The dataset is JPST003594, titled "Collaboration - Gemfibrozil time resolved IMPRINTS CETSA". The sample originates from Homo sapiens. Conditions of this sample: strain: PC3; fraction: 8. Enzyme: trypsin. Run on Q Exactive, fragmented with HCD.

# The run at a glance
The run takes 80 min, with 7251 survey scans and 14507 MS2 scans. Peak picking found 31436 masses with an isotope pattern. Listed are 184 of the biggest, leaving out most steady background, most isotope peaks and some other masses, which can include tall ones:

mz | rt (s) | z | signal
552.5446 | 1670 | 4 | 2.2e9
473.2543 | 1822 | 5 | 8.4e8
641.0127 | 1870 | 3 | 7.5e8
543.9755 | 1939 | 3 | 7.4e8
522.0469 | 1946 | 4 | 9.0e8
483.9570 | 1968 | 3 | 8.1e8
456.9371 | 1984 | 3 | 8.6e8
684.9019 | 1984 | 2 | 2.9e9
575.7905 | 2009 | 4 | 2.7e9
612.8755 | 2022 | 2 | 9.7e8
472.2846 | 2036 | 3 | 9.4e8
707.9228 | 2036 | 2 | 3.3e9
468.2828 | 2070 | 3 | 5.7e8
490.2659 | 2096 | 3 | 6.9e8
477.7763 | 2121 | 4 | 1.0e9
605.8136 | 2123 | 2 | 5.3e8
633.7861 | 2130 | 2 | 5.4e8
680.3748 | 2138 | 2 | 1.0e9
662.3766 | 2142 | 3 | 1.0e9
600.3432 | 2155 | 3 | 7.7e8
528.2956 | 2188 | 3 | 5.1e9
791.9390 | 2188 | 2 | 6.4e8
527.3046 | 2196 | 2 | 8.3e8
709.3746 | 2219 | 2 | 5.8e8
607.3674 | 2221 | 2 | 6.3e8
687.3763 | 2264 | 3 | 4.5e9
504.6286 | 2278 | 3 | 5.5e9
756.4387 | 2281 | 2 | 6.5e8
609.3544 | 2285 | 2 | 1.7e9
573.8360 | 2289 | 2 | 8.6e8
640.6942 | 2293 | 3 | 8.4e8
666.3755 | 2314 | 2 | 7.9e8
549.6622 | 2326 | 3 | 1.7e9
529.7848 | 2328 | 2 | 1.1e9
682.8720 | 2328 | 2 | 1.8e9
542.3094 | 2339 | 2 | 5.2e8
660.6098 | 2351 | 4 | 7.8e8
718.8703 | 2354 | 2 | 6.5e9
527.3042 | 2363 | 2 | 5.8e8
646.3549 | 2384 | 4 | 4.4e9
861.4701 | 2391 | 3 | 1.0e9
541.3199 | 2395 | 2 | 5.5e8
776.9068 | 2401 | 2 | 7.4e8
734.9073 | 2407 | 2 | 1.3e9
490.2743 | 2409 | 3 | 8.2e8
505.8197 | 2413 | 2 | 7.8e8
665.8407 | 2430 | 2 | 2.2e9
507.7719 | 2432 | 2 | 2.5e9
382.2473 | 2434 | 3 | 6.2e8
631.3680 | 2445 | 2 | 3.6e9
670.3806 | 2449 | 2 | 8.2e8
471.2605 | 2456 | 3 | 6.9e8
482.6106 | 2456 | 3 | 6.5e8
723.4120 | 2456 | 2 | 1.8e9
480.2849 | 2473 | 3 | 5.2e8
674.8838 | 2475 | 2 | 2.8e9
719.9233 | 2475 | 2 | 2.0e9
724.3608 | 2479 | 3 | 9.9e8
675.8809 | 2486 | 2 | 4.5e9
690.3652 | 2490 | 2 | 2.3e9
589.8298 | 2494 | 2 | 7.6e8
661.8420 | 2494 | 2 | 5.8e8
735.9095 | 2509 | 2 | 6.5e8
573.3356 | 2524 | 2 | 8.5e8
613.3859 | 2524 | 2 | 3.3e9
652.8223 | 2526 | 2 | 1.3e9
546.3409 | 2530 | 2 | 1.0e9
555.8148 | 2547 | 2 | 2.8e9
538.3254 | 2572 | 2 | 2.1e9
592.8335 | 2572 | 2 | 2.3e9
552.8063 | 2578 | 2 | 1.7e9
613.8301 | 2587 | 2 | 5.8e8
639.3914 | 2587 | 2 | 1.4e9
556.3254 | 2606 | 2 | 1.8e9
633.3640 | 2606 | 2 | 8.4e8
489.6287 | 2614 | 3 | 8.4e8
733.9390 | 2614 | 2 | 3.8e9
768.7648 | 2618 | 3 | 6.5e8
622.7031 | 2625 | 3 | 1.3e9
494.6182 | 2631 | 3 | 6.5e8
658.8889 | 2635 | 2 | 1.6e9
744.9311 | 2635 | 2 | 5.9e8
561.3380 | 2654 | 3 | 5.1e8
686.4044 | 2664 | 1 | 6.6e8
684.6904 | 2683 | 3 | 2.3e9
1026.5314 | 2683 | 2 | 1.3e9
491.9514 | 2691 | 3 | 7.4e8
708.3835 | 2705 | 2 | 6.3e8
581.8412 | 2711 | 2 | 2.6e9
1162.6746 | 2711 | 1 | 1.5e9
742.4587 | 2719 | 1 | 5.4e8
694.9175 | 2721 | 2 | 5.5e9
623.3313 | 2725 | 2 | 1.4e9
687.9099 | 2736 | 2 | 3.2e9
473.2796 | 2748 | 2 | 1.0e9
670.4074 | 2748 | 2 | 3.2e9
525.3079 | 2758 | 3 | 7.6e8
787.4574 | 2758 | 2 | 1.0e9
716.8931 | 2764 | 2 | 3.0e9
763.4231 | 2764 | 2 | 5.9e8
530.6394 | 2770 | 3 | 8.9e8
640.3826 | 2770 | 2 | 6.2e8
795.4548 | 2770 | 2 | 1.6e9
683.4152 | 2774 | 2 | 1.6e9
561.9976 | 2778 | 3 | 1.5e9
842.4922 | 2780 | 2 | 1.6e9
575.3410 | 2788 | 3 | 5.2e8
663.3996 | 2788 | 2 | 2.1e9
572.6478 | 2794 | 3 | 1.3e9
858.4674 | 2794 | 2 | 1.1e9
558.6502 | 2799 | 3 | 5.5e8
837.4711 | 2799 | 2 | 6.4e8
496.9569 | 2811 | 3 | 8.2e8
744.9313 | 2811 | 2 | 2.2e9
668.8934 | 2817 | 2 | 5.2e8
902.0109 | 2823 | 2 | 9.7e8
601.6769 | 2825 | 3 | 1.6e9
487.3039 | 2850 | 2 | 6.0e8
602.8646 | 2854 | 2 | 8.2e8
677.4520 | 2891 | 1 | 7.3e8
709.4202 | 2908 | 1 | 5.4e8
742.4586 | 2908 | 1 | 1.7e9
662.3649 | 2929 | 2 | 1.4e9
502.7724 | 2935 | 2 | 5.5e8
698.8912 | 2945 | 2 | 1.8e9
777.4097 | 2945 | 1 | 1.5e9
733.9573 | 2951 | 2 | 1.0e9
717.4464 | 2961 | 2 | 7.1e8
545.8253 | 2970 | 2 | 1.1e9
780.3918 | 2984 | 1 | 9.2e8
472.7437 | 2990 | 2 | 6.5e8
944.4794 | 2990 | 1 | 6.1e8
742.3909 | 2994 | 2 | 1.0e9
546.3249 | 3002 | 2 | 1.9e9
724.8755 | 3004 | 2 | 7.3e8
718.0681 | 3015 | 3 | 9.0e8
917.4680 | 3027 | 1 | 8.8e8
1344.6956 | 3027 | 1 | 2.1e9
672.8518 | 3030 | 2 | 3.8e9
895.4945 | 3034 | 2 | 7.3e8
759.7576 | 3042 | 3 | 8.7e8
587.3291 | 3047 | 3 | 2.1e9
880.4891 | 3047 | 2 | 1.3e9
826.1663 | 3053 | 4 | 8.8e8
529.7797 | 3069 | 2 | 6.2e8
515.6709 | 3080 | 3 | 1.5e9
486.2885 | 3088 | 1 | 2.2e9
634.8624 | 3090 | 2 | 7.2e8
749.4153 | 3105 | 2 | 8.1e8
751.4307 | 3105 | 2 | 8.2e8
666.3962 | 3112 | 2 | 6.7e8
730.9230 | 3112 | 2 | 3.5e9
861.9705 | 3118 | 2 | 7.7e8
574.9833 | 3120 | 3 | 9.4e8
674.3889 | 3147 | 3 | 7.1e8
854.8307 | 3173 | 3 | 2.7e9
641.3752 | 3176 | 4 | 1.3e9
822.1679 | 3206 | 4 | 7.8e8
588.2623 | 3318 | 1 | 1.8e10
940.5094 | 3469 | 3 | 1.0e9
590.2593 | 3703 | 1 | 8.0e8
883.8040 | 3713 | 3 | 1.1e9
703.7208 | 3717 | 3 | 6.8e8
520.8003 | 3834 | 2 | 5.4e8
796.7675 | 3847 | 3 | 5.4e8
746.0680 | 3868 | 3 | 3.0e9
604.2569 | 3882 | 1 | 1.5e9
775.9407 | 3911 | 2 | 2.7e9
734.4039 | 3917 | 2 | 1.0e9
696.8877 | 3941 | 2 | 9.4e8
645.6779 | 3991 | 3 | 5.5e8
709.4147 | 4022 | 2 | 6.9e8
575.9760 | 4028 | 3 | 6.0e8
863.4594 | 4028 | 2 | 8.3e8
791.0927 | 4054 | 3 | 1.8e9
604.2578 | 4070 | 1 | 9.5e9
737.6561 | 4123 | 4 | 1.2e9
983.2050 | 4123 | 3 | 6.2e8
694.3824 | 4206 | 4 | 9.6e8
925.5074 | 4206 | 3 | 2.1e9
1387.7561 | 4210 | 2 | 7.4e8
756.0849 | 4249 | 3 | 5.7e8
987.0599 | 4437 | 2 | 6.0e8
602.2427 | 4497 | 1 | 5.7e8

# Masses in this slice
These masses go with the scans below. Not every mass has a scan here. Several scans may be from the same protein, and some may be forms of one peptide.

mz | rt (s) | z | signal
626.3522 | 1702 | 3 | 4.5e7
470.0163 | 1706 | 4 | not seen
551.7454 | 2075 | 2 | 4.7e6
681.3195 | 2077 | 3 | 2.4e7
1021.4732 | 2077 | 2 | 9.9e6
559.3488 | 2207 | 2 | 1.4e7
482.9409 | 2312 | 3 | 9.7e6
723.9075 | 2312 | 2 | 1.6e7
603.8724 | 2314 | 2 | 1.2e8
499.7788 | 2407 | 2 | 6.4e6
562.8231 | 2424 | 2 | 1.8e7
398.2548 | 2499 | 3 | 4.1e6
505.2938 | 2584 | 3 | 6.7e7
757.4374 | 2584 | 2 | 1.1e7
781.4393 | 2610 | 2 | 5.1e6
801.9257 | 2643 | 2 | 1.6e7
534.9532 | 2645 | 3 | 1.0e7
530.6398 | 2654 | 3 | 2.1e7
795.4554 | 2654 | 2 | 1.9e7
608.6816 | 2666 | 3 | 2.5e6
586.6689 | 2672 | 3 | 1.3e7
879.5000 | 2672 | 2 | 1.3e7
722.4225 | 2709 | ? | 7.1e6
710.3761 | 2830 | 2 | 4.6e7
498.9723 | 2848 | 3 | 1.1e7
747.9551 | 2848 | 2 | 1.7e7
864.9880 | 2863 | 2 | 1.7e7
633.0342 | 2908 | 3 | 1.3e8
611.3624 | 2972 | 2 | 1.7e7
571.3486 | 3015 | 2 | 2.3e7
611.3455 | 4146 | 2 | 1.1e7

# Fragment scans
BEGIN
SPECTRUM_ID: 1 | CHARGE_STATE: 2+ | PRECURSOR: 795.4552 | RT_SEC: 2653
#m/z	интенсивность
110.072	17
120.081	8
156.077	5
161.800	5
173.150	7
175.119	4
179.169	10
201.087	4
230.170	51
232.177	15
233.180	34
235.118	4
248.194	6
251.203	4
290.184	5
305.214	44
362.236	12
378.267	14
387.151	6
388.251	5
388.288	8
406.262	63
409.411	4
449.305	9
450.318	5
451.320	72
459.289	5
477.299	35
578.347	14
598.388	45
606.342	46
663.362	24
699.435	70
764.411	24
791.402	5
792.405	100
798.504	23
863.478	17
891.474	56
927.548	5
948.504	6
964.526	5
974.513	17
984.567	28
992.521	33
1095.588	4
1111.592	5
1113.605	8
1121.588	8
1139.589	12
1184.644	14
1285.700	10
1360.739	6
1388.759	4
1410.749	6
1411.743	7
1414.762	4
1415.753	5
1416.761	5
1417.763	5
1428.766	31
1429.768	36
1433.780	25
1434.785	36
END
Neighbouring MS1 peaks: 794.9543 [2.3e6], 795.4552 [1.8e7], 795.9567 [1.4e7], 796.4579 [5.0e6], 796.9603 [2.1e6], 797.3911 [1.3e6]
Assigned peaks:
120.08 F immonium
201.09 internal AE
305.21 tag ion
378.27 a1
387.15 internal AEGE
406.26 b1
449.31 a2
451.32 y1
459.29 b2-H2O
477.30 b2
578.35 a3
598.39 y2
606.34 b3
663.36 b4
699.44 y3
764.41 a5
792.41 b5
798.50 y4
863.48 a6
891.47 b6
927.55 y5
964.53 a7
974.51 b7-H2O
984.57 y6
992.52 b7
1111.59 a8
1113.61 y7
1121.59 b8-H2O
1139.59 b8
1184.64 y8
Leading candidate: [TMTpro]-TAEGEVTFK[TMTpro] (confidence 0.99)
Source protein: Endoplasmin (HSP90B1, P14625) (or a close relative)

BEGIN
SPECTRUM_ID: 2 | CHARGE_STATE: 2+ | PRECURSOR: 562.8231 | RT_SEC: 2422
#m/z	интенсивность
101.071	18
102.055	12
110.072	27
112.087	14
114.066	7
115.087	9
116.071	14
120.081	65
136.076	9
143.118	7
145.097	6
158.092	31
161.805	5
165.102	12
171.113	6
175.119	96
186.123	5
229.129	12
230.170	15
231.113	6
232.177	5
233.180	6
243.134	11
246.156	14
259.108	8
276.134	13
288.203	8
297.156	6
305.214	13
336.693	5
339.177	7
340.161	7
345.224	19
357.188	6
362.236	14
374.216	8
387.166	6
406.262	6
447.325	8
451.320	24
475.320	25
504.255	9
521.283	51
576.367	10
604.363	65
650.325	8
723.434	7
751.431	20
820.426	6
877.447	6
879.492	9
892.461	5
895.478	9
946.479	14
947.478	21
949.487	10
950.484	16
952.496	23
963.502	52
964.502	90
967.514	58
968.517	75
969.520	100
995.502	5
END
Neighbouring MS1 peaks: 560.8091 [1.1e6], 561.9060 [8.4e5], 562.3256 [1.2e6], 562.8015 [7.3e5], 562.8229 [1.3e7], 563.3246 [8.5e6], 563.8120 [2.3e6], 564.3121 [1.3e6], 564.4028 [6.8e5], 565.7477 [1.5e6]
Assigned peaks:
101.07 Q immonium
102.06 E immonium
112.09 R-NH3 immonium
120.08 F immonium
158.09 y1-NH3
175.12 y1
229.13 y2-NH3
246.16 y2
305.21 tag ion
357.19 y3-NH3
362.24 b1
374.22 y3
447.33 a2
475.32 b2
504.26 y4-NH3
521.28 y4
576.37 a3
604.36 b3
650.33 y5
723.43 a4
751.43 b4
879.49 b5
Leading candidate: [TMTpro]-GLEFQAR (confidence 0.99)
Source protein: EARP and GARP complex-interacting protein 1 (EIPR1, Q53HC9)

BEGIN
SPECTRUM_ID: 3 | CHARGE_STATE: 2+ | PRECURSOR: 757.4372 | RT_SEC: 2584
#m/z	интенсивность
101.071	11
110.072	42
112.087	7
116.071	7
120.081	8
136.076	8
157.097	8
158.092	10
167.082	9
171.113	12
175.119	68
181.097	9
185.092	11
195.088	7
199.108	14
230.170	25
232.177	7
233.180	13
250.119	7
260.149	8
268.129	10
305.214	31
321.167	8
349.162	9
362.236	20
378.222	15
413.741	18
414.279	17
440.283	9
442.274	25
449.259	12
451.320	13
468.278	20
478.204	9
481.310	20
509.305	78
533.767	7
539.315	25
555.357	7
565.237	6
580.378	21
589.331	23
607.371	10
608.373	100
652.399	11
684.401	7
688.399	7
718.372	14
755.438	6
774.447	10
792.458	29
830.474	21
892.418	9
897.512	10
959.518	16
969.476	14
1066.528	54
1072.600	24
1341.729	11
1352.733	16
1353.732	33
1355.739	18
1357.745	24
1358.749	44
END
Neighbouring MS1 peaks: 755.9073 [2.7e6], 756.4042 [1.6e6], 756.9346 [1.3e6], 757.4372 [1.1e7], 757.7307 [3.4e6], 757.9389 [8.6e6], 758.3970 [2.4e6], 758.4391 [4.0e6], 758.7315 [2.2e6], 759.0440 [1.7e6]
Assigned peaks:
110.07 H immonium
112.09 R-NH3 immonium
158.09 y1-NH3
175.12 y1
305.21 tag ion
413.74 b5++
414.28 a1
442.27 b1
449.26 b6++
555.36 b2
684.40 b3
688.40 y6
755.44 b4
830.47 y8
897.51 b6
959.52 y9
1072.60 y10
Leading candidate: [TMTpro]-HLEAAALLSER (confidence 0.99)
Source protein: tRNA (adenine(58)-N(1))-methyltransferase non-catalytic subunit TRM6 (TRMT6, Q9UJA5)

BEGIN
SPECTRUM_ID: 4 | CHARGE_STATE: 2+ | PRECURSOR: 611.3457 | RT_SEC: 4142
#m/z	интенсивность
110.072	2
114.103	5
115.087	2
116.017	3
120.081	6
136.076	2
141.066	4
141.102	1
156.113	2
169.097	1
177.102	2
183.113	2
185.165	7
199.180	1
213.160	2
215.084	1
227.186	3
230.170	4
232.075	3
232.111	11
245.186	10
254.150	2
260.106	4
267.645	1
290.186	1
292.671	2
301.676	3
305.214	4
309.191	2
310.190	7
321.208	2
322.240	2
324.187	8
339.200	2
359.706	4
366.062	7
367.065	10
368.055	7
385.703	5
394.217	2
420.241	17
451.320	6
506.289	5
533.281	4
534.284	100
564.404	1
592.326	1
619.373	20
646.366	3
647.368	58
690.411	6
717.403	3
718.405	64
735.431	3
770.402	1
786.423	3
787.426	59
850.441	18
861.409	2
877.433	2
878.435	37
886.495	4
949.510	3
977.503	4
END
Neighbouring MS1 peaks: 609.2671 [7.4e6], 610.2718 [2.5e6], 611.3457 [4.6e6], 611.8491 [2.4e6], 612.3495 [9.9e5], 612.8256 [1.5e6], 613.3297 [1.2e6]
Assigned peaks:
185.17 internal VI-CO
213.16 internal VI
232.08 internal AC[Carbamidomethyl]
232.11 internal C[Carbamidomethyl]V-CO
245.19 y2
260.11 internal C[Carbamidomethyl]V
305.21 tag ion
420.24 b1
506.29 a2
534.28 b2
619.37 a3
647.37 b3
690.41 a4
718.41 b4
850.44 a5
861.41 b5-NH3
878.44 b5
949.51 a6
977.50 b6
Leading candidate: [TMTpro]-DNIAC[Carbamidomethyl]VIL (confidence 0.98)
Source protein: Glucose-6-phosphate 1-dehydrogenase (G6PD, P11413)

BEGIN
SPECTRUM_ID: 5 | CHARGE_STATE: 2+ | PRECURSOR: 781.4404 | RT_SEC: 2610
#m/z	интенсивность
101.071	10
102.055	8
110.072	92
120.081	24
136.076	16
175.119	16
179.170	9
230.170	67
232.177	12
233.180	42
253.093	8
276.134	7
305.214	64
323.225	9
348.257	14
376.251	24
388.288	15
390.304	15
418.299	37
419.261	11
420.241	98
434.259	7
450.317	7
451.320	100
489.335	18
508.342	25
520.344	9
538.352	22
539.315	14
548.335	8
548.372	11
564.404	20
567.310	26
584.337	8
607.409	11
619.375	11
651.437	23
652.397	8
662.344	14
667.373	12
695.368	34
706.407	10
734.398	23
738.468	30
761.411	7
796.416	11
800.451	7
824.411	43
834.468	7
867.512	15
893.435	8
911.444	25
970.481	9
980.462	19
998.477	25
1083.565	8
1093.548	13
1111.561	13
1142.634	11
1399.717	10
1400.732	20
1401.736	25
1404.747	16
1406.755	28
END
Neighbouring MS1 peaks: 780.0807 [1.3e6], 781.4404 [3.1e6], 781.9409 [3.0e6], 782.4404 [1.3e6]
Assigned peaks:
101.07 Q immonium
102.06 E immonium
120.08 F immonium
276.13 internal FQ
305.21 tag ion
420.24 b1
434.26 y5++
451.32 y1
539.32 a2
564.40 y2
567.31 b2
651.44 y3
667.37 a3
695.37 b3
738.47 y4
796.42 a4
824.41 b4
867.51 y5
893.44 b5-H2O
911.44 b5
970.48 a6
980.46 b6-H2O
998.48 b6
1083.57 a7
1093.55 b7-H2O
1111.56 b7
1142.63 y7
Leading candidate: [TMTpro]-DFQESSIK[TMTpro] (confidence 0.99)
Source protein: BRCA1-A complex subunit RAP80 (UIMC1, Q96RL1)

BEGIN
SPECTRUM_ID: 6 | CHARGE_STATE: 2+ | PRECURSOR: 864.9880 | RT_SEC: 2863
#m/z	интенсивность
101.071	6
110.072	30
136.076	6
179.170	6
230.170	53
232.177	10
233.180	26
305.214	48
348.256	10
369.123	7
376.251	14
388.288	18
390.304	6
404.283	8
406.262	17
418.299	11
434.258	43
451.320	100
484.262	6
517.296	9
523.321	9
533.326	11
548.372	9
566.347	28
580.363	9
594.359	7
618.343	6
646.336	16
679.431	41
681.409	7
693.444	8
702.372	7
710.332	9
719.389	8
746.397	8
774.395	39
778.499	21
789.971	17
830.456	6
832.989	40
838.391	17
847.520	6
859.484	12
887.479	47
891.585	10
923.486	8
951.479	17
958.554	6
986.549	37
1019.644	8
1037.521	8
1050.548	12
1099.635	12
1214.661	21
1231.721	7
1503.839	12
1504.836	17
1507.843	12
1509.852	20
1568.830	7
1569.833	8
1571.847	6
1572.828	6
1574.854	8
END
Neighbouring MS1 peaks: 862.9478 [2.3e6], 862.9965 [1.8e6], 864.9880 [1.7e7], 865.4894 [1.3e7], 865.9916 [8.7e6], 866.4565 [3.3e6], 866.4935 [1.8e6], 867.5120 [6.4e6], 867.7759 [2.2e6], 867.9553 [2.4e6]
Assigned peaks:
101.07 Q immonium
305.21 tag ion
406.26 a1
434.26 b1
451.32 y1
517.30 b2-CH4SO
566.35 y2
646.34 b3-CH4SO
679.43 y3
710.33 b3
774.40 b4-CH4SO
778.50 y4
832.99 precursor-CH4SO++
838.39 b4
887.48 b5-CH4SO
891.59 y5
923.49 a5
951.48 b5
986.55 b6-CH4SO
1019.64 y6
1050.55 b6
1099.64 b7-CH4SO
1214.66 b8-CH4SO
1231.72 y8-CH4SO
Leading candidate: [TMTpro]-EM[Oxidation]EQLVLDK[TMTpro] (confidence 0.99)
Source protein: Synapse-associated protein 1 (SYAP1, Q96A49)

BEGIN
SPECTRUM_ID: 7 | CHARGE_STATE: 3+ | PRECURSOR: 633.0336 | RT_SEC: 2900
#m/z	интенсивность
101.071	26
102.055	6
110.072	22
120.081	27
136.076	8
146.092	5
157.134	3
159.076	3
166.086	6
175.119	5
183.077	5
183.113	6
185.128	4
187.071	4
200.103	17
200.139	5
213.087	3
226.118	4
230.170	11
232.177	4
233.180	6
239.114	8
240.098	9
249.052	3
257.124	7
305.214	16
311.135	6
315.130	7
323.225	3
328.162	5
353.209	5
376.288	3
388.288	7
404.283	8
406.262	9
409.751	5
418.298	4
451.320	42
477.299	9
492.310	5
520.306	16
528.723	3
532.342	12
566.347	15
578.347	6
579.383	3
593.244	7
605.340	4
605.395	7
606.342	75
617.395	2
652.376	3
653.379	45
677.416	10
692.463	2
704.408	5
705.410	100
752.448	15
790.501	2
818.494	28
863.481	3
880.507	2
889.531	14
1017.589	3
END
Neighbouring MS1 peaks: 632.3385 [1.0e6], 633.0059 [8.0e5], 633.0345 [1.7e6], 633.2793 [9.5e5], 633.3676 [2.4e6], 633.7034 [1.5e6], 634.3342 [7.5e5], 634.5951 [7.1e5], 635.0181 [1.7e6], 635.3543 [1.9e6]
Assigned peaks:
101.07 Q immonium
102.06 E immonium
157.13 internal IA-CO
185.13 internal IA
200.10 internal AQ
257.12 internal QQ
305.21 tag ion
328.16 internal AQQ
406.26 b1
451.32 y1
477.30 b2
566.35 y2
578.35 a3
606.34 b3
653.38 y3
677.42 a4
705.41 b4
752.45 y4
790.50 a5
818.49 b5
863.48 y5-NH3
880.51 y5
889.53 b6
1017.59 b7
Leading candidate: [TMTpro]-TAEVIAQQVSDK[TMTpro] (confidence 0.99)
Source protein: NADP-dependent malic enzyme (ME1, P48163)

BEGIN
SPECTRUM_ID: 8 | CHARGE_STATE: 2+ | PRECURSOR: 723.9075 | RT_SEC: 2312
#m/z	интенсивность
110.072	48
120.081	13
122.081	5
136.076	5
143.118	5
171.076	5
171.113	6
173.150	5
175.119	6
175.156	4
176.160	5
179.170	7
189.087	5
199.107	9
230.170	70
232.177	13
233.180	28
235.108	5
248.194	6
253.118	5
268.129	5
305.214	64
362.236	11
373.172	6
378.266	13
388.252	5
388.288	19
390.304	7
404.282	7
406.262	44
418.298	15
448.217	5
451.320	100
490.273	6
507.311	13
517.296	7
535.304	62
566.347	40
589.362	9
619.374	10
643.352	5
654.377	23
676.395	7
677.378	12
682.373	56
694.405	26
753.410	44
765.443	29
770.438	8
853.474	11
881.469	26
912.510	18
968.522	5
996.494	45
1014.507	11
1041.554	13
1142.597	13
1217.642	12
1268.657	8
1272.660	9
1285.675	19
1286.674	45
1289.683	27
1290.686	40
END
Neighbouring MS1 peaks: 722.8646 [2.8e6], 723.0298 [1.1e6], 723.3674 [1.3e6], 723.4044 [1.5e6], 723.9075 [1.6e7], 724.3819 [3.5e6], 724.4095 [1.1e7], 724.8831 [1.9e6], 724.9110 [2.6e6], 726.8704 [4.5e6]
Assigned peaks:
120.08 F immonium
305.21 tag ion
378.27 a1
406.26 b1
451.32 y1
507.31 a2
517.30 b2-H2O
535.30 b2
566.35 y2
654.38 a3
676.40 y3-H2O
677.38 y3-NH3
682.37 b3
694.41 y3
753.41 b4
765.44 y4
853.47 a5
881.47 b5
912.51 y5
996.49 b6
1041.55 y6
Leading candidate: [TMTpro]-TEFAQDK[TMTpro] (confidence 0.99)
Source protein: tRNA (adenine(58)-N(1))-methyltransferase non-catalytic subunit TRM6 (TRMT6, Q9UJA5)

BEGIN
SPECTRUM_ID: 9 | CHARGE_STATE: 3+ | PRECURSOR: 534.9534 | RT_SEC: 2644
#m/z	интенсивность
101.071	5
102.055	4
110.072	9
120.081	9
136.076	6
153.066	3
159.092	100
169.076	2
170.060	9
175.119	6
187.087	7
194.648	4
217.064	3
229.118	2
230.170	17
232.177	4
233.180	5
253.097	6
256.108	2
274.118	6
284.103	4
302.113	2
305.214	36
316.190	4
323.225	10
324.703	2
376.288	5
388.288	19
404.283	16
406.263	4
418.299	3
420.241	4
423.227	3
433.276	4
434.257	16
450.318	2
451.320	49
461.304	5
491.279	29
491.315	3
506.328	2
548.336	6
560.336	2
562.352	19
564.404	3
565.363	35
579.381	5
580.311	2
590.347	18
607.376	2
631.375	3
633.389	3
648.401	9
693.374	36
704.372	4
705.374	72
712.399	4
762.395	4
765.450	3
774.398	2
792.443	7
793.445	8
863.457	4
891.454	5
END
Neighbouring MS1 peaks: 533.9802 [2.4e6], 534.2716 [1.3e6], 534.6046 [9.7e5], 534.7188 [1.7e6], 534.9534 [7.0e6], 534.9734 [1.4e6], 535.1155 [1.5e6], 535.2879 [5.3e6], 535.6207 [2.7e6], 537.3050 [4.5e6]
Assigned peaks:
102.06 E immonium
159.09 W immonium
274.12 internal DW-CO
302.11 internal DW
305.21 tag ion
406.26 a1
434.26 b1
451.32 y1
491.28 b2
548.34 y2-NH3
562.35 a3
565.36 y2
590.35 b3
648.40 y3-CH4SO
705.37 b4
712.40 y3
863.46 a5
891.45 b5
Leading candidate: [TMTpro]-EGVDWM[Oxidation]NK[TMTpro] (confidence 0.99)
Source protein: NADH dehydrogenase [ubiquinone] flavoprotein 1, mitochondrial (NDUFV1, P49821)

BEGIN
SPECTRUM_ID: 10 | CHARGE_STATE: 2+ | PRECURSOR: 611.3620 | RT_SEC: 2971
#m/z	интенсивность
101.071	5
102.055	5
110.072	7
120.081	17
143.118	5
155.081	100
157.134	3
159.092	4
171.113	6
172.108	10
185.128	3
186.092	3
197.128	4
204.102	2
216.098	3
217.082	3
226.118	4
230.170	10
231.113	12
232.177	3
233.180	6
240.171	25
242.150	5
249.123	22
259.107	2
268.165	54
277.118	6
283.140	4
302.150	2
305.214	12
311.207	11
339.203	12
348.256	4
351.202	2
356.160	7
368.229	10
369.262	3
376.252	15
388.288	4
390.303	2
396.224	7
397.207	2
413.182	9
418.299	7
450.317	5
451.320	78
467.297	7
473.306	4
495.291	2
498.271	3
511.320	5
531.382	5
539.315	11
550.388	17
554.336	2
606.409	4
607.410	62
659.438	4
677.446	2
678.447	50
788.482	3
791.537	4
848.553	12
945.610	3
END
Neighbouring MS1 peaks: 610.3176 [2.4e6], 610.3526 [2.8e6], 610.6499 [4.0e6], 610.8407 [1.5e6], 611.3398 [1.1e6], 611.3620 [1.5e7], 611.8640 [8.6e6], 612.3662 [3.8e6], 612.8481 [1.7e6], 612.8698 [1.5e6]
Assigned peaks:
102.06 a1
120.08 F immonium
143.12 internal GL-CO
155.08 internal PG
157.13 internal LA-CO
171.11 internal GL
185.13 internal LA
242.15 internal GLA
249.12 a2
259.11 b2-H2O
268.17 internal PGL
277.12 b2
302.15 internal FPG
305.21 tag ion
339.20 internal PGLA
356.16 b3-H2O
396.22 internal PGLAG
413.18 b4-H2O
451.32 y1
473.31 y7++
495.29 internal PGLAGV
550.39 y2
607.41 y3
678.45 y4
791.54 y5
848.55 y6
945.61 y7
Leading candidate: EFPGLAGVK[TMTpro] (confidence 0.99)
Source protein: Thioredoxin domain-containing protein 5 (TXNDC5, Q8NBS9)

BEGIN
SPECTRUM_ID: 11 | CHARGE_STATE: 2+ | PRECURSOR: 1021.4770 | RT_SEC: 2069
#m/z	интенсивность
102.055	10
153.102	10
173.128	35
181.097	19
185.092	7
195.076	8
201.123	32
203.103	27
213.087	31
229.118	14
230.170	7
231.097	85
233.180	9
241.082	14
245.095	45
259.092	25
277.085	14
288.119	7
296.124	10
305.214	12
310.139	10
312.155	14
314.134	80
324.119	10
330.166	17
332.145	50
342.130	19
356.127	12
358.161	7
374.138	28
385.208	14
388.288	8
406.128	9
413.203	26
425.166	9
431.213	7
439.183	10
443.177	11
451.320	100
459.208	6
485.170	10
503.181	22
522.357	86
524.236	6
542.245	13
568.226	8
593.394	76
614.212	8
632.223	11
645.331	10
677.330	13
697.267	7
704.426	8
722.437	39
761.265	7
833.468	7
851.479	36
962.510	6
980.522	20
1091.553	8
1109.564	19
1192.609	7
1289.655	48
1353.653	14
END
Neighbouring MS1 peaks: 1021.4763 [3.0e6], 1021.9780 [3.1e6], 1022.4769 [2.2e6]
Assigned peaks:
102.06 E immonium
173.13 internal TV-CO
201.12 internal TV
203.10 a2
213.09 b2-H2O
229.12 internal VE
231.10 b2
241.08 internal EE-H2O
245.10 internal PM[Oxidation]
259.09 internal EE
277.09 internal M[Oxidation]E
305.21 tag ion
312.16 internal ETV-H2O
314.13 b3-H2O
330.17 internal ETV
332.15 b3
356.13 internal EPM[Oxidation]-H2O
358.16 internal VEE
374.14 internal EPM[Oxidation]
406.13 internal M[Oxidation]EE
413.20 b4-H2O
431.21 b4
451.32 y1
459.21 internal ETVE
503.18 internal EEPM[Oxidation]
522.36 y2
542.25 b5-H2O
593.39 y3
632.22 internal PM[Oxidation]EEE
645.33 y9-CH4SO++
677.33 y9++
704.43 y4-H2O
722.44 y4
761.27 internal PM[Oxidation]EEEE
833.47 y5-H2O
851.48 y5
962.51 y6-H2O
980.52 y6
1091.55 y7-H2O
1109.56 y7
1192.61 y8-CH4SO
1289.66 y9-CH4SO
1353.65 y9
Leading candidate: TETVEEPM[Oxidation]EEEEAAK[TMTpro] (confidence 0.98)
Source protein: Endoplasmin (HSP90B1, P14625)

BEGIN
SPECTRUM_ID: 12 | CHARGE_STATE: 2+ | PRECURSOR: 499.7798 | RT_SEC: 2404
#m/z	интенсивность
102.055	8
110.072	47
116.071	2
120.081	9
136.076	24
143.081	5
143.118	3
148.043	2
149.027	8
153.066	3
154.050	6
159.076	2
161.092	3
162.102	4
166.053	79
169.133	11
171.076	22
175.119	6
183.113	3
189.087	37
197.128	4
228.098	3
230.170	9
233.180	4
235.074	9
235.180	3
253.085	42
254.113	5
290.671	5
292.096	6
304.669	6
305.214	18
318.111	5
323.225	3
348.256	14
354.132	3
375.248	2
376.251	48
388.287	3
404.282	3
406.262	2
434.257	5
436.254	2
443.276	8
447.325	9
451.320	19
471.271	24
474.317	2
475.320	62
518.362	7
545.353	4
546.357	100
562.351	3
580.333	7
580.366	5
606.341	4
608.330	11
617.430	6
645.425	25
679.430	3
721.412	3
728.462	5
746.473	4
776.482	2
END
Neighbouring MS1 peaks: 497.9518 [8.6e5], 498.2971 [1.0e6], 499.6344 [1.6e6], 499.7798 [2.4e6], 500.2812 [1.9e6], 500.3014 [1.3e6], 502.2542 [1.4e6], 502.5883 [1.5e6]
Assigned peaks:
102.06 y1-CH4SO
148.04 y1-H2O
166.05 y1
189.09 y2-CH4SO
235.07 y2-H2O
253.09 y2
305.21 tag ion
348.26 a1
354.13 y3
376.25 b1
447.33 a2
475.32 b2
518.36 a3
546.36 b3
617.43 a4
645.43 b4
728.46 b5-H2O
746.47 b5
Leading candidate: [TMTpro]-AVAVTSM[Oxidation] (confidence 0.99)
Source protein: Cytoplasmic dynein 1 intermediate chain 2 (DYNC1I2, Q13409)

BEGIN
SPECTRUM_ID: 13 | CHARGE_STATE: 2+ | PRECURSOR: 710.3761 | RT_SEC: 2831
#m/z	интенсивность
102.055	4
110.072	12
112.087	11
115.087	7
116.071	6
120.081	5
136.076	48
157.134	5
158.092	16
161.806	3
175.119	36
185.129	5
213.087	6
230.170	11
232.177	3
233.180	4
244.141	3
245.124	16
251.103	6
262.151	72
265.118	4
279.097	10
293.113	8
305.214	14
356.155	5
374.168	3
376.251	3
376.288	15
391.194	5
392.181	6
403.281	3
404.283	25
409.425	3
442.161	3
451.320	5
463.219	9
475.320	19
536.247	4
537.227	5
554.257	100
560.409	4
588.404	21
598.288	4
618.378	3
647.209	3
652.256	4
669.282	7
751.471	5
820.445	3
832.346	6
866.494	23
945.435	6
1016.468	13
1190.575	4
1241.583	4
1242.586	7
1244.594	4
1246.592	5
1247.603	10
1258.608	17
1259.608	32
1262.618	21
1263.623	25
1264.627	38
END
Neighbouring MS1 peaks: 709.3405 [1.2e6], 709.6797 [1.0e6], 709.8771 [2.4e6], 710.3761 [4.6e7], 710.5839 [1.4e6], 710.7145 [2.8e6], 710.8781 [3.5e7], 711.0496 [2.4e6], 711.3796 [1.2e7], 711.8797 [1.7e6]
Assigned peaks:
102.06 E immonium
112.09 R-NH3 immonium
136.08 Y immonium
157.13 internal AL-CO
158.09 y1-NH3
175.12 y1
185.13 internal AL
244.14 y2-H2O
245.12 y2-NH3
251.10 internal YD-CO
262.15 y2
265.12 internal YE-CO
279.10 internal YD
293.11 internal YE
305.21 tag ion
374.17 y3-NH3
376.29 a1
391.19 y3
392.18 internal LYD
404.28 b1
442.16 internal YDY
463.22 internal ALYD
475.32 b2
536.25 y4-H2O
537.23 y4-NH3
554.26 y4
560.41 a3
588.40 b3
652.26 y5-NH3
669.28 y5
751.47 b4
832.35 y6
866.49 b5
945.44 y7
1016.47 y8
Leading candidate: [TMTpro]-VALYDYESR (confidence 0.99)
Source protein: Proto-oncogene tyrosine-protein kinase Src (SRC, P12931)

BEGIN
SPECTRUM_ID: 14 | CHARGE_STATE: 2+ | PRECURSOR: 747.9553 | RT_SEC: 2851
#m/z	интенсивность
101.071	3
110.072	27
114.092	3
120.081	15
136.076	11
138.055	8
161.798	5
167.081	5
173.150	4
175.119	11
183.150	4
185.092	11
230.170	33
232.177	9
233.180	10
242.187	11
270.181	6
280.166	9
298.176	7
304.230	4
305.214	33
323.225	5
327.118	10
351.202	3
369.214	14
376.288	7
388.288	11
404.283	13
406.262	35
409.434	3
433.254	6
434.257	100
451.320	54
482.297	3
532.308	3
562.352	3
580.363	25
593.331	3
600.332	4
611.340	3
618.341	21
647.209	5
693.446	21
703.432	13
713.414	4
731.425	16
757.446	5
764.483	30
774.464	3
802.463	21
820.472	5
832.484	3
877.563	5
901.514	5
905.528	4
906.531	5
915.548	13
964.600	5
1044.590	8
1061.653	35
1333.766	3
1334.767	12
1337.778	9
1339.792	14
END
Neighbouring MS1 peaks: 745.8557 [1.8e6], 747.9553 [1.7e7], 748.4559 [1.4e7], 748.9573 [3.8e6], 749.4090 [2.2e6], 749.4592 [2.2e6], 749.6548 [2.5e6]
Assigned peaks:
167.08 internal PS-H2O
185.09 internal PS
280.17 internal PSI-H2O
298.18 internal PSI
305.21 tag ion
369.21 internal PSIA
406.26 a1
434.26 b1
451.32 y1
482.30 internal PSIAL
562.35 y2-H2O
580.36 y2
600.33 b3-H2O
611.34 internal PSIALE
618.34 b3
693.45 y3
703.43 a4
713.41 b4-H2O
731.43 b4
764.48 y4
774.46 a5
802.46 b5
877.56 y5
915.55 b6
964.60 y6
1044.59 b7
1061.65 y7
Leading candidate: [TMTpro]-EPSIALEK[TMTpro] (confidence 0.99)
Source protein: TBC1 domain family member 13 (TBC1D13, Q9NVG8)

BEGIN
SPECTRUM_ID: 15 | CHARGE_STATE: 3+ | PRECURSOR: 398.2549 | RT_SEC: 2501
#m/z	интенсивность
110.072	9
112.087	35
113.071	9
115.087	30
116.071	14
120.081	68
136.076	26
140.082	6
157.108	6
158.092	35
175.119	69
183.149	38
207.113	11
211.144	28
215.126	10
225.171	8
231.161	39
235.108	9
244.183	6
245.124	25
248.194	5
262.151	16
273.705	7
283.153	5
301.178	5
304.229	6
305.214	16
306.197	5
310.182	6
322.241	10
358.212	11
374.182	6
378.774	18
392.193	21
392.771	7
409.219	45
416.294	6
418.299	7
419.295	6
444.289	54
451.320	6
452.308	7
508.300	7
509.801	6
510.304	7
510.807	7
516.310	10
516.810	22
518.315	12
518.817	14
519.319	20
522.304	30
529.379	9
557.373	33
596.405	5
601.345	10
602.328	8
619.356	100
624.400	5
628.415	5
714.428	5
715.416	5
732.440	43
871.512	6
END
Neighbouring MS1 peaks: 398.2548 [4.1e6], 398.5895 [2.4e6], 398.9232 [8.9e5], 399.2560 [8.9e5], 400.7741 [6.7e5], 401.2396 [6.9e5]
Assigned peaks:
112.09 R-NH3 immonium
120.08 F immonium
157.11 y1-H2O
158.09 y1-NH3
175.12 y1
183.15 internal IP-CO
207.11 internal FS-CO
211.14 internal IP
231.16 b1++
235.11 internal FS
245.12 y2-NH3
262.15 y2
301.18 y5-H2O++
305.21 tag ion
310.18 y5++
358.21 y6-NH3++
392.19 y3-NH3
392.77 b4++
409.22 y3
522.30 y4
557.37 b2-NH3
601.35 y5-H2O
602.33 y5-NH3
619.36 y5
714.43 y6-H2O
715.42 y6-NH3
732.44 y6
Leading candidate: [TMTpro]-RIPLFSR (confidence 0.35); alternatively [TMTpro]-RLPLFSR (confidence 0.30); alternatively [TMTpro]-RLPIFSR (confidence 0.30)
Source protein: 1-phosphatidylinositol 4,5-bisphosphate phosphodiesterase zeta-1 (PLCZ1, Q86YW0) (or a close relative)

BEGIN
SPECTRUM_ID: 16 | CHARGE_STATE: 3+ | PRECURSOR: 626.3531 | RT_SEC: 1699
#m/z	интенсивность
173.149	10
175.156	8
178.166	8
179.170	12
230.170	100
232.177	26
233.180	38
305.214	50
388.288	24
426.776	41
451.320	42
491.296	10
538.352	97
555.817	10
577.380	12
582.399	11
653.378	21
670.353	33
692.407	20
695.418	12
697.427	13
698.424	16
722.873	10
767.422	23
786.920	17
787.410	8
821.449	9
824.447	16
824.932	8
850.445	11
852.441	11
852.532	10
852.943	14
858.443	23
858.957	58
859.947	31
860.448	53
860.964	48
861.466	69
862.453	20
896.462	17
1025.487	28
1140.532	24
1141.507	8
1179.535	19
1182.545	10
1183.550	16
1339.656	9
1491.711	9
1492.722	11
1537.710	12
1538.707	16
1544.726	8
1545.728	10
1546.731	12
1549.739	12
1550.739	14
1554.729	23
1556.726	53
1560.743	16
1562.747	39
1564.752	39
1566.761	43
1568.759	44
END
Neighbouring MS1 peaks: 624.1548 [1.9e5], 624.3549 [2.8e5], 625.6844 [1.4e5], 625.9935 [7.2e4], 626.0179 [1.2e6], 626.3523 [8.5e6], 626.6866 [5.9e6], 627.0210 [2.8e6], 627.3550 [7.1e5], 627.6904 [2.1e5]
Assigned peaks:
305.21 tag ion
426.78 b2++
451.32 y1
491.30 b3++
538.35 y2
555.82 b4++
653.38 y3
670.35 b6++
767.42 y4
896.46 y5
1140.53 y7
Leading candidate: [TMTpro]-K[TMTpro]DEENDSK[TMTpro] (confidence 0.99)
Source protein: Cytoplasmic dynein 1 intermediate chain 2 (DYNC1I2, Q13409)

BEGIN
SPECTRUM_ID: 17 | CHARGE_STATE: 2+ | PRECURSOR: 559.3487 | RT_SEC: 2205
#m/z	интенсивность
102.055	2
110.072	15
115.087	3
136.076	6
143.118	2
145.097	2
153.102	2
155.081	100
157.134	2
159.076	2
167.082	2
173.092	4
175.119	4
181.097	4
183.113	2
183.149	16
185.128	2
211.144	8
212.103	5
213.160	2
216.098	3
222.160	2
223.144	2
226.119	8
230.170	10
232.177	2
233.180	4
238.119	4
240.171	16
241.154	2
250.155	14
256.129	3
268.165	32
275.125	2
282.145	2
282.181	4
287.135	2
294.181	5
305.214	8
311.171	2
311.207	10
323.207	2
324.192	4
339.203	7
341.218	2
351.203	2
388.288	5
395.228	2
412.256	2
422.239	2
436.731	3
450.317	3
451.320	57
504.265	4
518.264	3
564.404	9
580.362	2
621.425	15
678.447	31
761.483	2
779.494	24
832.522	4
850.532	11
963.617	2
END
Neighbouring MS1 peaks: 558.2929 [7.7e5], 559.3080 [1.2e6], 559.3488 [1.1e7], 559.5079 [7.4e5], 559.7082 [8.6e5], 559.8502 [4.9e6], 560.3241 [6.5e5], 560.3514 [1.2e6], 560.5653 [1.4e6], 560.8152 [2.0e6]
Assigned peaks:
145.10 internal AT-CO
155.08 b2
157.13 internal LA-CO
159.08 internal TG
173.09 internal AT
183.15 internal PL-CO
185.13 internal LA
211.14 internal PL
216.10 internal TGG
240.17 a3
250.16 b3-H2O
268.17 b3
282.18 internal PLA
287.14 internal ATGG
305.21 tag ion
311.21 a4
339.20 b4
422.24 b5-H2O
451.32 y1
564.40 y2
621.43 y3
678.45 y4
761.48 y5-H2O
779.49 y5
832.52 y6-H2O
850.53 y6
963.62 y7
Leading candidate: GPLATGGIK[TMTpro] (confidence 0.99)
Source protein: Translation machinery-associated protein 7 (TMA7, Q9Y2S6) (or a close relative)

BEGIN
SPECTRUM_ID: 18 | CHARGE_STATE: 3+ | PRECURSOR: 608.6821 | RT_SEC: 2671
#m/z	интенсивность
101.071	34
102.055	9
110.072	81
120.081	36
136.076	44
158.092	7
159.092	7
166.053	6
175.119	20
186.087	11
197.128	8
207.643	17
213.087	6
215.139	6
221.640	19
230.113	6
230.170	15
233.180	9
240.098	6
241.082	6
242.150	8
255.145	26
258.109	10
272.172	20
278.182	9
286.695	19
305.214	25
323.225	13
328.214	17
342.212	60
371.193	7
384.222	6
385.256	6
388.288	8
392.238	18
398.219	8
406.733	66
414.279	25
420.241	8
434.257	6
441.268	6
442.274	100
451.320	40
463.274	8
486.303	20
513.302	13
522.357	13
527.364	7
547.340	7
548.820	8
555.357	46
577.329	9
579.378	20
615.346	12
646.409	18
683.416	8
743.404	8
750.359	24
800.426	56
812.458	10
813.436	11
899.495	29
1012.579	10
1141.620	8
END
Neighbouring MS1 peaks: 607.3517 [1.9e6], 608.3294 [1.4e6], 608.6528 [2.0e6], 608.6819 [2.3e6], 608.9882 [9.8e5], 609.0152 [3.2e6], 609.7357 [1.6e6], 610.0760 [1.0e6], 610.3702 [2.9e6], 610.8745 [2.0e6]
Assigned peaks:
101.07 Q immonium
102.06 E immonium
110.07 H immonium
158.09 y1-NH3
175.12 y1
186.09 internal GQ
197.13 internal TL-H2O
215.14 internal TL
221.64 b1++
230.11 internal QE-CO
240.10 internal QE-H2O
242.15 internal LQ
255.15 y2-NH3
258.11 internal QE
272.17 y2
278.18 b2++
305.21 tag ion
342.21 b3++
371.19 internal LQE
385.26 y3
398.22 b4-NH3++
406.73 b4++
414.28 a1
442.27 b1
463.27 b5++
486.30 y4
527.36 a2
555.36 b2
615.35 y5
683.42 b3
743.40 y6
800.43 y7
812.46 b4
899.50 y8
1012.58 y9
1141.62 y10
Leading candidate: [TMTpro]-HLQELVGQETLPR (confidence 0.99)
Source protein: Negative elongation factor B (NELFB, Q8WX92)

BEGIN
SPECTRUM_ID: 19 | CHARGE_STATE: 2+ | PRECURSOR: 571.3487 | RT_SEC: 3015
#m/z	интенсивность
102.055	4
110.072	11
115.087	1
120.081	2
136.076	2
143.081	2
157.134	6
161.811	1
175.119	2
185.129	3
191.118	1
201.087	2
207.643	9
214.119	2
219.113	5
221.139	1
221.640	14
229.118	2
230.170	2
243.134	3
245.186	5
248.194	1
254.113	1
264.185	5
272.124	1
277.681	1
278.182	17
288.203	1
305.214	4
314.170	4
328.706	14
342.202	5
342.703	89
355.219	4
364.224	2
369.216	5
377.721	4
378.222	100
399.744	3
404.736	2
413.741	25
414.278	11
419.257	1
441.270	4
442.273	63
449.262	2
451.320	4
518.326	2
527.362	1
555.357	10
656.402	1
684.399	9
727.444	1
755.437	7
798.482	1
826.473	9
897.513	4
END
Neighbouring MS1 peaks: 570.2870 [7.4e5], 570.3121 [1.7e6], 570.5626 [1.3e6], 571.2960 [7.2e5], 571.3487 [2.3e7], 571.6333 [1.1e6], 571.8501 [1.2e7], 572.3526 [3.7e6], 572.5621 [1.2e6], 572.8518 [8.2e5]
Compared with scan 3, this peptide measures about 372.18 Da lighter. Shared peaks include that scan's b1, b2, b3, b4, b5++, b6 and b6++.
Assigned peaks:
102.06 E immonium
110.07 H immonium
115.09 internal AA-CO
143.08 internal AA
157.13 internal AL-CO
185.13 internal AL
201.09 internal EA
214.12 internal AAA
243.13 internal LE
245.19 y2
254.11 internal EAA-H2O
272.12 internal EAA
305.21 tag ion
314.17 internal LEA
369.22 b4-H2O++
378.22 b4++
404.74 b5-H2O++
413.74 b5++
414.28 a1
442.27 b1
449.26 b6++
527.36 a2
555.36 b2
656.40 a3
684.40 b3
727.44 a4
755.44 b4
798.48 a5
826.47 b5
897.51 b6
Leading candidate: [TMTpro]-HLEAAALL (confidence 0.95)
Source protein: tRNA (adenine(58)-N(1))-methyltransferase non-catalytic subunit TRM6 (TRMT6, Q9UJA5)

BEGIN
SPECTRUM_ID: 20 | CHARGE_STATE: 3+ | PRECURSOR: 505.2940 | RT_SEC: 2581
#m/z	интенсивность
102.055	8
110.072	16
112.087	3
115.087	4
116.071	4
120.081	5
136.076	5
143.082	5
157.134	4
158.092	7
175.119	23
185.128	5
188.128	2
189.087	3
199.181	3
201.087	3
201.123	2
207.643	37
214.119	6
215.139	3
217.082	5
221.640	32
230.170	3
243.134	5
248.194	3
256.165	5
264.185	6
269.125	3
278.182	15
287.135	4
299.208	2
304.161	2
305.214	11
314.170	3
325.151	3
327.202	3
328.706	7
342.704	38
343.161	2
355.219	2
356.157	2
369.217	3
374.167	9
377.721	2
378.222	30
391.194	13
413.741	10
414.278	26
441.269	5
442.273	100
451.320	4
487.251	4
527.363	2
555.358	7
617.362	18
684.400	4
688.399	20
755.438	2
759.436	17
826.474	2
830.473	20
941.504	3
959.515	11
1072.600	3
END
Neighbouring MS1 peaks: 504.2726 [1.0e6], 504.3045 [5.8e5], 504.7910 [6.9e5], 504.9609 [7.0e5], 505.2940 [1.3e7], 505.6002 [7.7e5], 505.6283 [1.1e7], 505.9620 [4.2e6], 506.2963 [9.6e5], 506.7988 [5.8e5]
The same neutral mass as scan 3, at another charge and at about the same time. Recurring here: scan 3's b3, b4, b5++, y1, y6, y8, y9 and y10.
Assigned peaks:
102.06 E immonium
110.07 H immonium
112.09 R-NH3 immonium
115.09 internal AA-CO
143.08 internal AA
157.13 internal AL-CO
158.09 y1-NH3
175.12 y1
185.13 internal AL
189.09 internal SE-CO
201.09 internal EA
201.12 internal LS
214.12 internal AAA
215.14 internal LE-CO
217.08 internal SE
221.64 b1++
243.13 internal LE
256.17 internal AAL
278.18 b2++
287.14 y2-NH3
304.16 y2
305.21 tag ion
314.17 internal LEA
327.20 internal AAAL
342.70 b3++
343.16 internal EAAA
369.22 b4-H2O++
374.17 y3-NH3
378.22 b4++
391.19 y3
413.74 b5++
414.28 a1
442.27 b1
487.25 y4-NH3
527.36 a2
555.36 b2
617.36 y5
684.40 b3
688.40 y6
755.44 b4
759.44 y7
826.47 b5
830.47 y8
941.50 y9-H2O
959.52 y9
1072.60 y10
Leading candidate: [TMTpro]-HLEAAALLSER (confidence 0.99)
Source protein: tRNA (adenine(58)-N(1))-methyltransferase non-catalytic subunit TRM6 (TRMT6, Q9UJA5)

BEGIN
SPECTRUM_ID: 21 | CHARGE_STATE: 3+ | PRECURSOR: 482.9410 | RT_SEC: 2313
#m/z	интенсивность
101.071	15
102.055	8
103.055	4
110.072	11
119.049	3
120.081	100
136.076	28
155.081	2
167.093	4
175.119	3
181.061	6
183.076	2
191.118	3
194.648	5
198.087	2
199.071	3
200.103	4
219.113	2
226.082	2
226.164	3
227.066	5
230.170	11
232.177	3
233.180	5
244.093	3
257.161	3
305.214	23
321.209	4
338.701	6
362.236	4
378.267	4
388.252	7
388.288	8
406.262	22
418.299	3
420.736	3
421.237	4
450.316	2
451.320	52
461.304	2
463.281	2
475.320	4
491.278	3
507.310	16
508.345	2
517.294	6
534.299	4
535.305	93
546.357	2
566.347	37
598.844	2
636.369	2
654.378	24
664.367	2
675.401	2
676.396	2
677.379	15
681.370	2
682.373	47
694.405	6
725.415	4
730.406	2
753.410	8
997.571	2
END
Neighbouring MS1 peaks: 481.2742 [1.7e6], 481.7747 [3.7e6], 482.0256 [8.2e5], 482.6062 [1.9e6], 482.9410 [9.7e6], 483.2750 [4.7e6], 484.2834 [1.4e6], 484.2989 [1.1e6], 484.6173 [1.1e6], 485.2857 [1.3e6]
Same neutral mass as scan 8, in a different charge state and at about the same time. Shared peaks include that scan's b1, b2, b3, b4, y1, y2 and y3.
Assigned peaks:
101.07 Q immonium
102.06 E immonium
120.08 F immonium
191.12 internal FA-CO
200.10 internal AQ
219.11 internal FA
226.16 y1++
244.09 internal QD
305.21 tag ion
338.70 y3-H2O++
378.27 a1
406.26 b1
451.32 y1
507.31 a2
517.29 b2-H2O
535.31 b2
566.35 y2
654.38 a3
664.37 b3-H2O
676.40 y3-H2O
677.38 y3-NH3
682.37 b3
694.41 y3
725.42 a4
753.41 b4
Leading candidate: [TMTpro]-TEFAQDK[TMTpro] (confidence 0.98)
Source protein: tRNA (adenine(58)-N(1))-methyltransferase non-catalytic subunit TRM6 (TRMT6, Q9UJA5)

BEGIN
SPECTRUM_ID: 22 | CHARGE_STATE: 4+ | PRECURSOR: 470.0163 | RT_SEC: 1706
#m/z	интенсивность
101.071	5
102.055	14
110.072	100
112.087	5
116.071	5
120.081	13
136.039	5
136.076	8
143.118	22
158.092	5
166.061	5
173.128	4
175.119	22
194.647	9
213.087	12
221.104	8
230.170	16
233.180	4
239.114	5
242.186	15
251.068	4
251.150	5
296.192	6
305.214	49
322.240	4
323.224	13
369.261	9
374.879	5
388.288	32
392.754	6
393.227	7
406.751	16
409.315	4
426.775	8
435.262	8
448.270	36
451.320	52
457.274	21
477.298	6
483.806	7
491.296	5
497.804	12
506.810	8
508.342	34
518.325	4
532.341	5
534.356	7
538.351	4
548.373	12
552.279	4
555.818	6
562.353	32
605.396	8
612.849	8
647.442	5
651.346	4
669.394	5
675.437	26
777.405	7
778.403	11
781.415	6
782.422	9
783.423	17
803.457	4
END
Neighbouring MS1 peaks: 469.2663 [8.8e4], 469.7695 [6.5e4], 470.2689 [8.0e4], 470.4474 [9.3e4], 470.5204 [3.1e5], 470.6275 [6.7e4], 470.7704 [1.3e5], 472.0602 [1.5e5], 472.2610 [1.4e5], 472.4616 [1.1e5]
Same neutral mass as scan 16, in a different charge state and at about the same time. Recurring here: that scan's b2++, b3++, b4++, y1 and y2.
Assigned peaks:
102.06 E immonium
305.21 tag ion
369.26 b1++
426.78 b2++
451.32 y1
491.30 b3++
538.35 y2
555.82 b4++
Leading candidate: [TMTpro]-K[TMTpro]DEENDSK[TMTpro] (confidence 0.90)
Source protein: Cytoplasmic dynein 1 intermediate chain 2 (DYNC1I2, Q13409)

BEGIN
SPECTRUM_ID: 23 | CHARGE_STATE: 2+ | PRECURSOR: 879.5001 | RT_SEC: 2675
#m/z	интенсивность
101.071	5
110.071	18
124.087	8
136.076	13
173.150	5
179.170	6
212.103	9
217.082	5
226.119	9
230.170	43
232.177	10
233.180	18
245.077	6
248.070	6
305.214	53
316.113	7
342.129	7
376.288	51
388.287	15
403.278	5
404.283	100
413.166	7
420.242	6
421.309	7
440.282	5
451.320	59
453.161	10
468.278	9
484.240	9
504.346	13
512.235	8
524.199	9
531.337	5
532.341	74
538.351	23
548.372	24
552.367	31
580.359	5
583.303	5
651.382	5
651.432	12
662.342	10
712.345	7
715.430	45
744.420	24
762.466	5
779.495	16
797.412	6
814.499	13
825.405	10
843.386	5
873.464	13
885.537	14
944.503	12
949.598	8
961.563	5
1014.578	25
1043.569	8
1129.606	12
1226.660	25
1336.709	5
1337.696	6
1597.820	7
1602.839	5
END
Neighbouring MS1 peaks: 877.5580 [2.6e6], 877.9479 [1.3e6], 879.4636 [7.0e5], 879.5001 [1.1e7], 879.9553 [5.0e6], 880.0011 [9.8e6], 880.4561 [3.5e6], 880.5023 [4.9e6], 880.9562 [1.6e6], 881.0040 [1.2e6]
Assigned peaks:
101.07 Q immonium
136.08 Y immonium
217.08 internal N[Deamidated]E-CO
226.12 internal QP
245.08 internal N[Deamidated]E
305.21 tag ion
316.11 internal N[Deamidated]EA
342.13 internal PN[Deamidated]E
376.29 a1
404.28 b1
413.17 internal PN[Deamidated]EA
451.32 y1
504.35 a2
512.24 internal PN[Deamidated]EAV
532.34 b2
552.37 y2
715.43 y3
744.42 b4
814.50 y4
873.46 b5
885.54 y5
944.50 b6
1014.58 y6
1043.57 b7
1129.61 y7
1226.66 y8
1336.71 y9-H2O
1337.70 y9-NH3
Leading candidate: [TMTpro]-VQPN[Deamidated]EAVYTK[TMTpro] (confidence 0.99)
Source protein: Glucose-6-phosphate 1-dehydrogenase (G6PD, P11413)

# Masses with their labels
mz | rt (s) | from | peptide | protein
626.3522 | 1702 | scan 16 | [TMTpro]-K[TMTpro]DEENDSK[TMTpro] | DYNC1I2
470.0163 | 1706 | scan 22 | [TMTpro]-K[TMTpro]DEENDSK[TMTpro] | DYNC1I2
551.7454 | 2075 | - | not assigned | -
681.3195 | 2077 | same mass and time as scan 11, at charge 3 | TETVEEPM[Oxidation]EEEEAAK[TMTpro] | HSP90B1
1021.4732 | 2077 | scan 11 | TETVEEPM[Oxidation]EEEEAAK[TMTpro] | HSP90B1
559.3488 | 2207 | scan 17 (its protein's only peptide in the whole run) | GPLATGGIK[TMTpro] | TMA7 (or a close relative) (rests on one peptide)
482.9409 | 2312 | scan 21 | [TMTpro]-TEFAQDK[TMTpro] | TRMT6
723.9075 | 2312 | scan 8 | [TMTpro]-TEFAQDK[TMTpro] | TRMT6
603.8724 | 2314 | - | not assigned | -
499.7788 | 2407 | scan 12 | [TMTpro]-AVAVTSM[Oxidation] | DYNC1I2
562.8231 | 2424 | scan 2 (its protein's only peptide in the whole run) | [TMTpro]-GLEFQAR | EIPR1 (rests on one peptide)
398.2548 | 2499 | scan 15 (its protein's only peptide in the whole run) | [TMTpro]-RIPLFSR (I or L uncertain) | PLCZ1 (or a close relative) (rests on one peptide)
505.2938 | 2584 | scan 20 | [TMTpro]-HLEAAALLSER | TRMT6
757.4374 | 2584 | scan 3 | [TMTpro]-HLEAAALLSER | TRMT6
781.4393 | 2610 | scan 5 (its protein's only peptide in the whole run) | [TMTpro]-DFQESSIK[TMTpro] | UIMC1 (rests on one peptide)
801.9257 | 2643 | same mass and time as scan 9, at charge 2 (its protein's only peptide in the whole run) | [TMTpro]-EGVDWM[Oxidation]NK[TMTpro] | NDUFV1 (rests on one peptide)
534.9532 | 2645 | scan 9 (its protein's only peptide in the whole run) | [TMTpro]-EGVDWM[Oxidation]NK[TMTpro] | NDUFV1 (rests on one peptide)
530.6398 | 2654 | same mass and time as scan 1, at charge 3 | [TMTpro]-TAEGEVTFK[TMTpro] | HSP90B1 (or a close relative)
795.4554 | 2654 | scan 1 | [TMTpro]-TAEGEVTFK[TMTpro] | HSP90B1 (or a close relative)
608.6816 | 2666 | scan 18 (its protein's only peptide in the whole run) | [TMTpro]-HLQELVGQETLPR | NELFB (rests on one peptide)
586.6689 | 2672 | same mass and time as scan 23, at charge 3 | [TMTpro]-VQPN[Deamidated]EAVYTK[TMTpro] | G6PD
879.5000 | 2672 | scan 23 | [TMTpro]-VQPN[Deamidated]EAVYTK[TMTpro] | G6PD
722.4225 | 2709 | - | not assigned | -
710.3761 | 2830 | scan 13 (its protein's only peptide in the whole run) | [TMTpro]-VALYDYESR | SRC (rests on one peptide)
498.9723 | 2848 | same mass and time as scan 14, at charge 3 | [TMTpro]-EPSIALEK[TMTpro] | TBC1D13
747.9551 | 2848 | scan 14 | [TMTpro]-EPSIALEK[TMTpro] | TBC1D13
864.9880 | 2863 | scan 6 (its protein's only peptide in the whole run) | [TMTpro]-EM[Oxidation]EQLVLDK[TMTpro] | SYAP1 (rests on one peptide)
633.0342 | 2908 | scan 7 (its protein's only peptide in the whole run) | [TMTpro]-TAEVIAQQVSDK[TMTpro] | ME1 (rests on one peptide)
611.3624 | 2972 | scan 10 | EFPGLAGVK[TMTpro] | TXNDC5
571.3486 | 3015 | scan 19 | [TMTpro]-HLEAAALL | TRMT6
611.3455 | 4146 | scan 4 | [TMTpro]-DNIAC[Carbamidomethyl]VIL | G6PD

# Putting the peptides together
- Scans 1 and 11: 2 peptides of Endoplasmin (HSP90B1, P14625). These scans cover residues 286-300 and 376-384 of its 803 residues. 1 of the peptides could also come from a close relative.
- Scans 3, 8, 19, 20 and 21: 3 peptides of tRNA (adenine(58)-N(1))-methyltransferase non-catalytic subunit TRM6 (TRMT6, Q9UJA5). These scans cover residues 139-145 and 357-367 of its 497 residues.
- Scans 4 and 23: 2 peptides of Glucose-6-phosphate 1-dehydrogenase (G6PD, P11413). These scans cover residues 228-235 and 394-403 of its 515 residues.
- Scans 12, 16 and 22: 2 peptides of Cytoplasmic dynein 1 intermediate chain 2 (DYNC1I2, Q13409). These scans cover residues 195-202 and 431-437 of its 638 residues.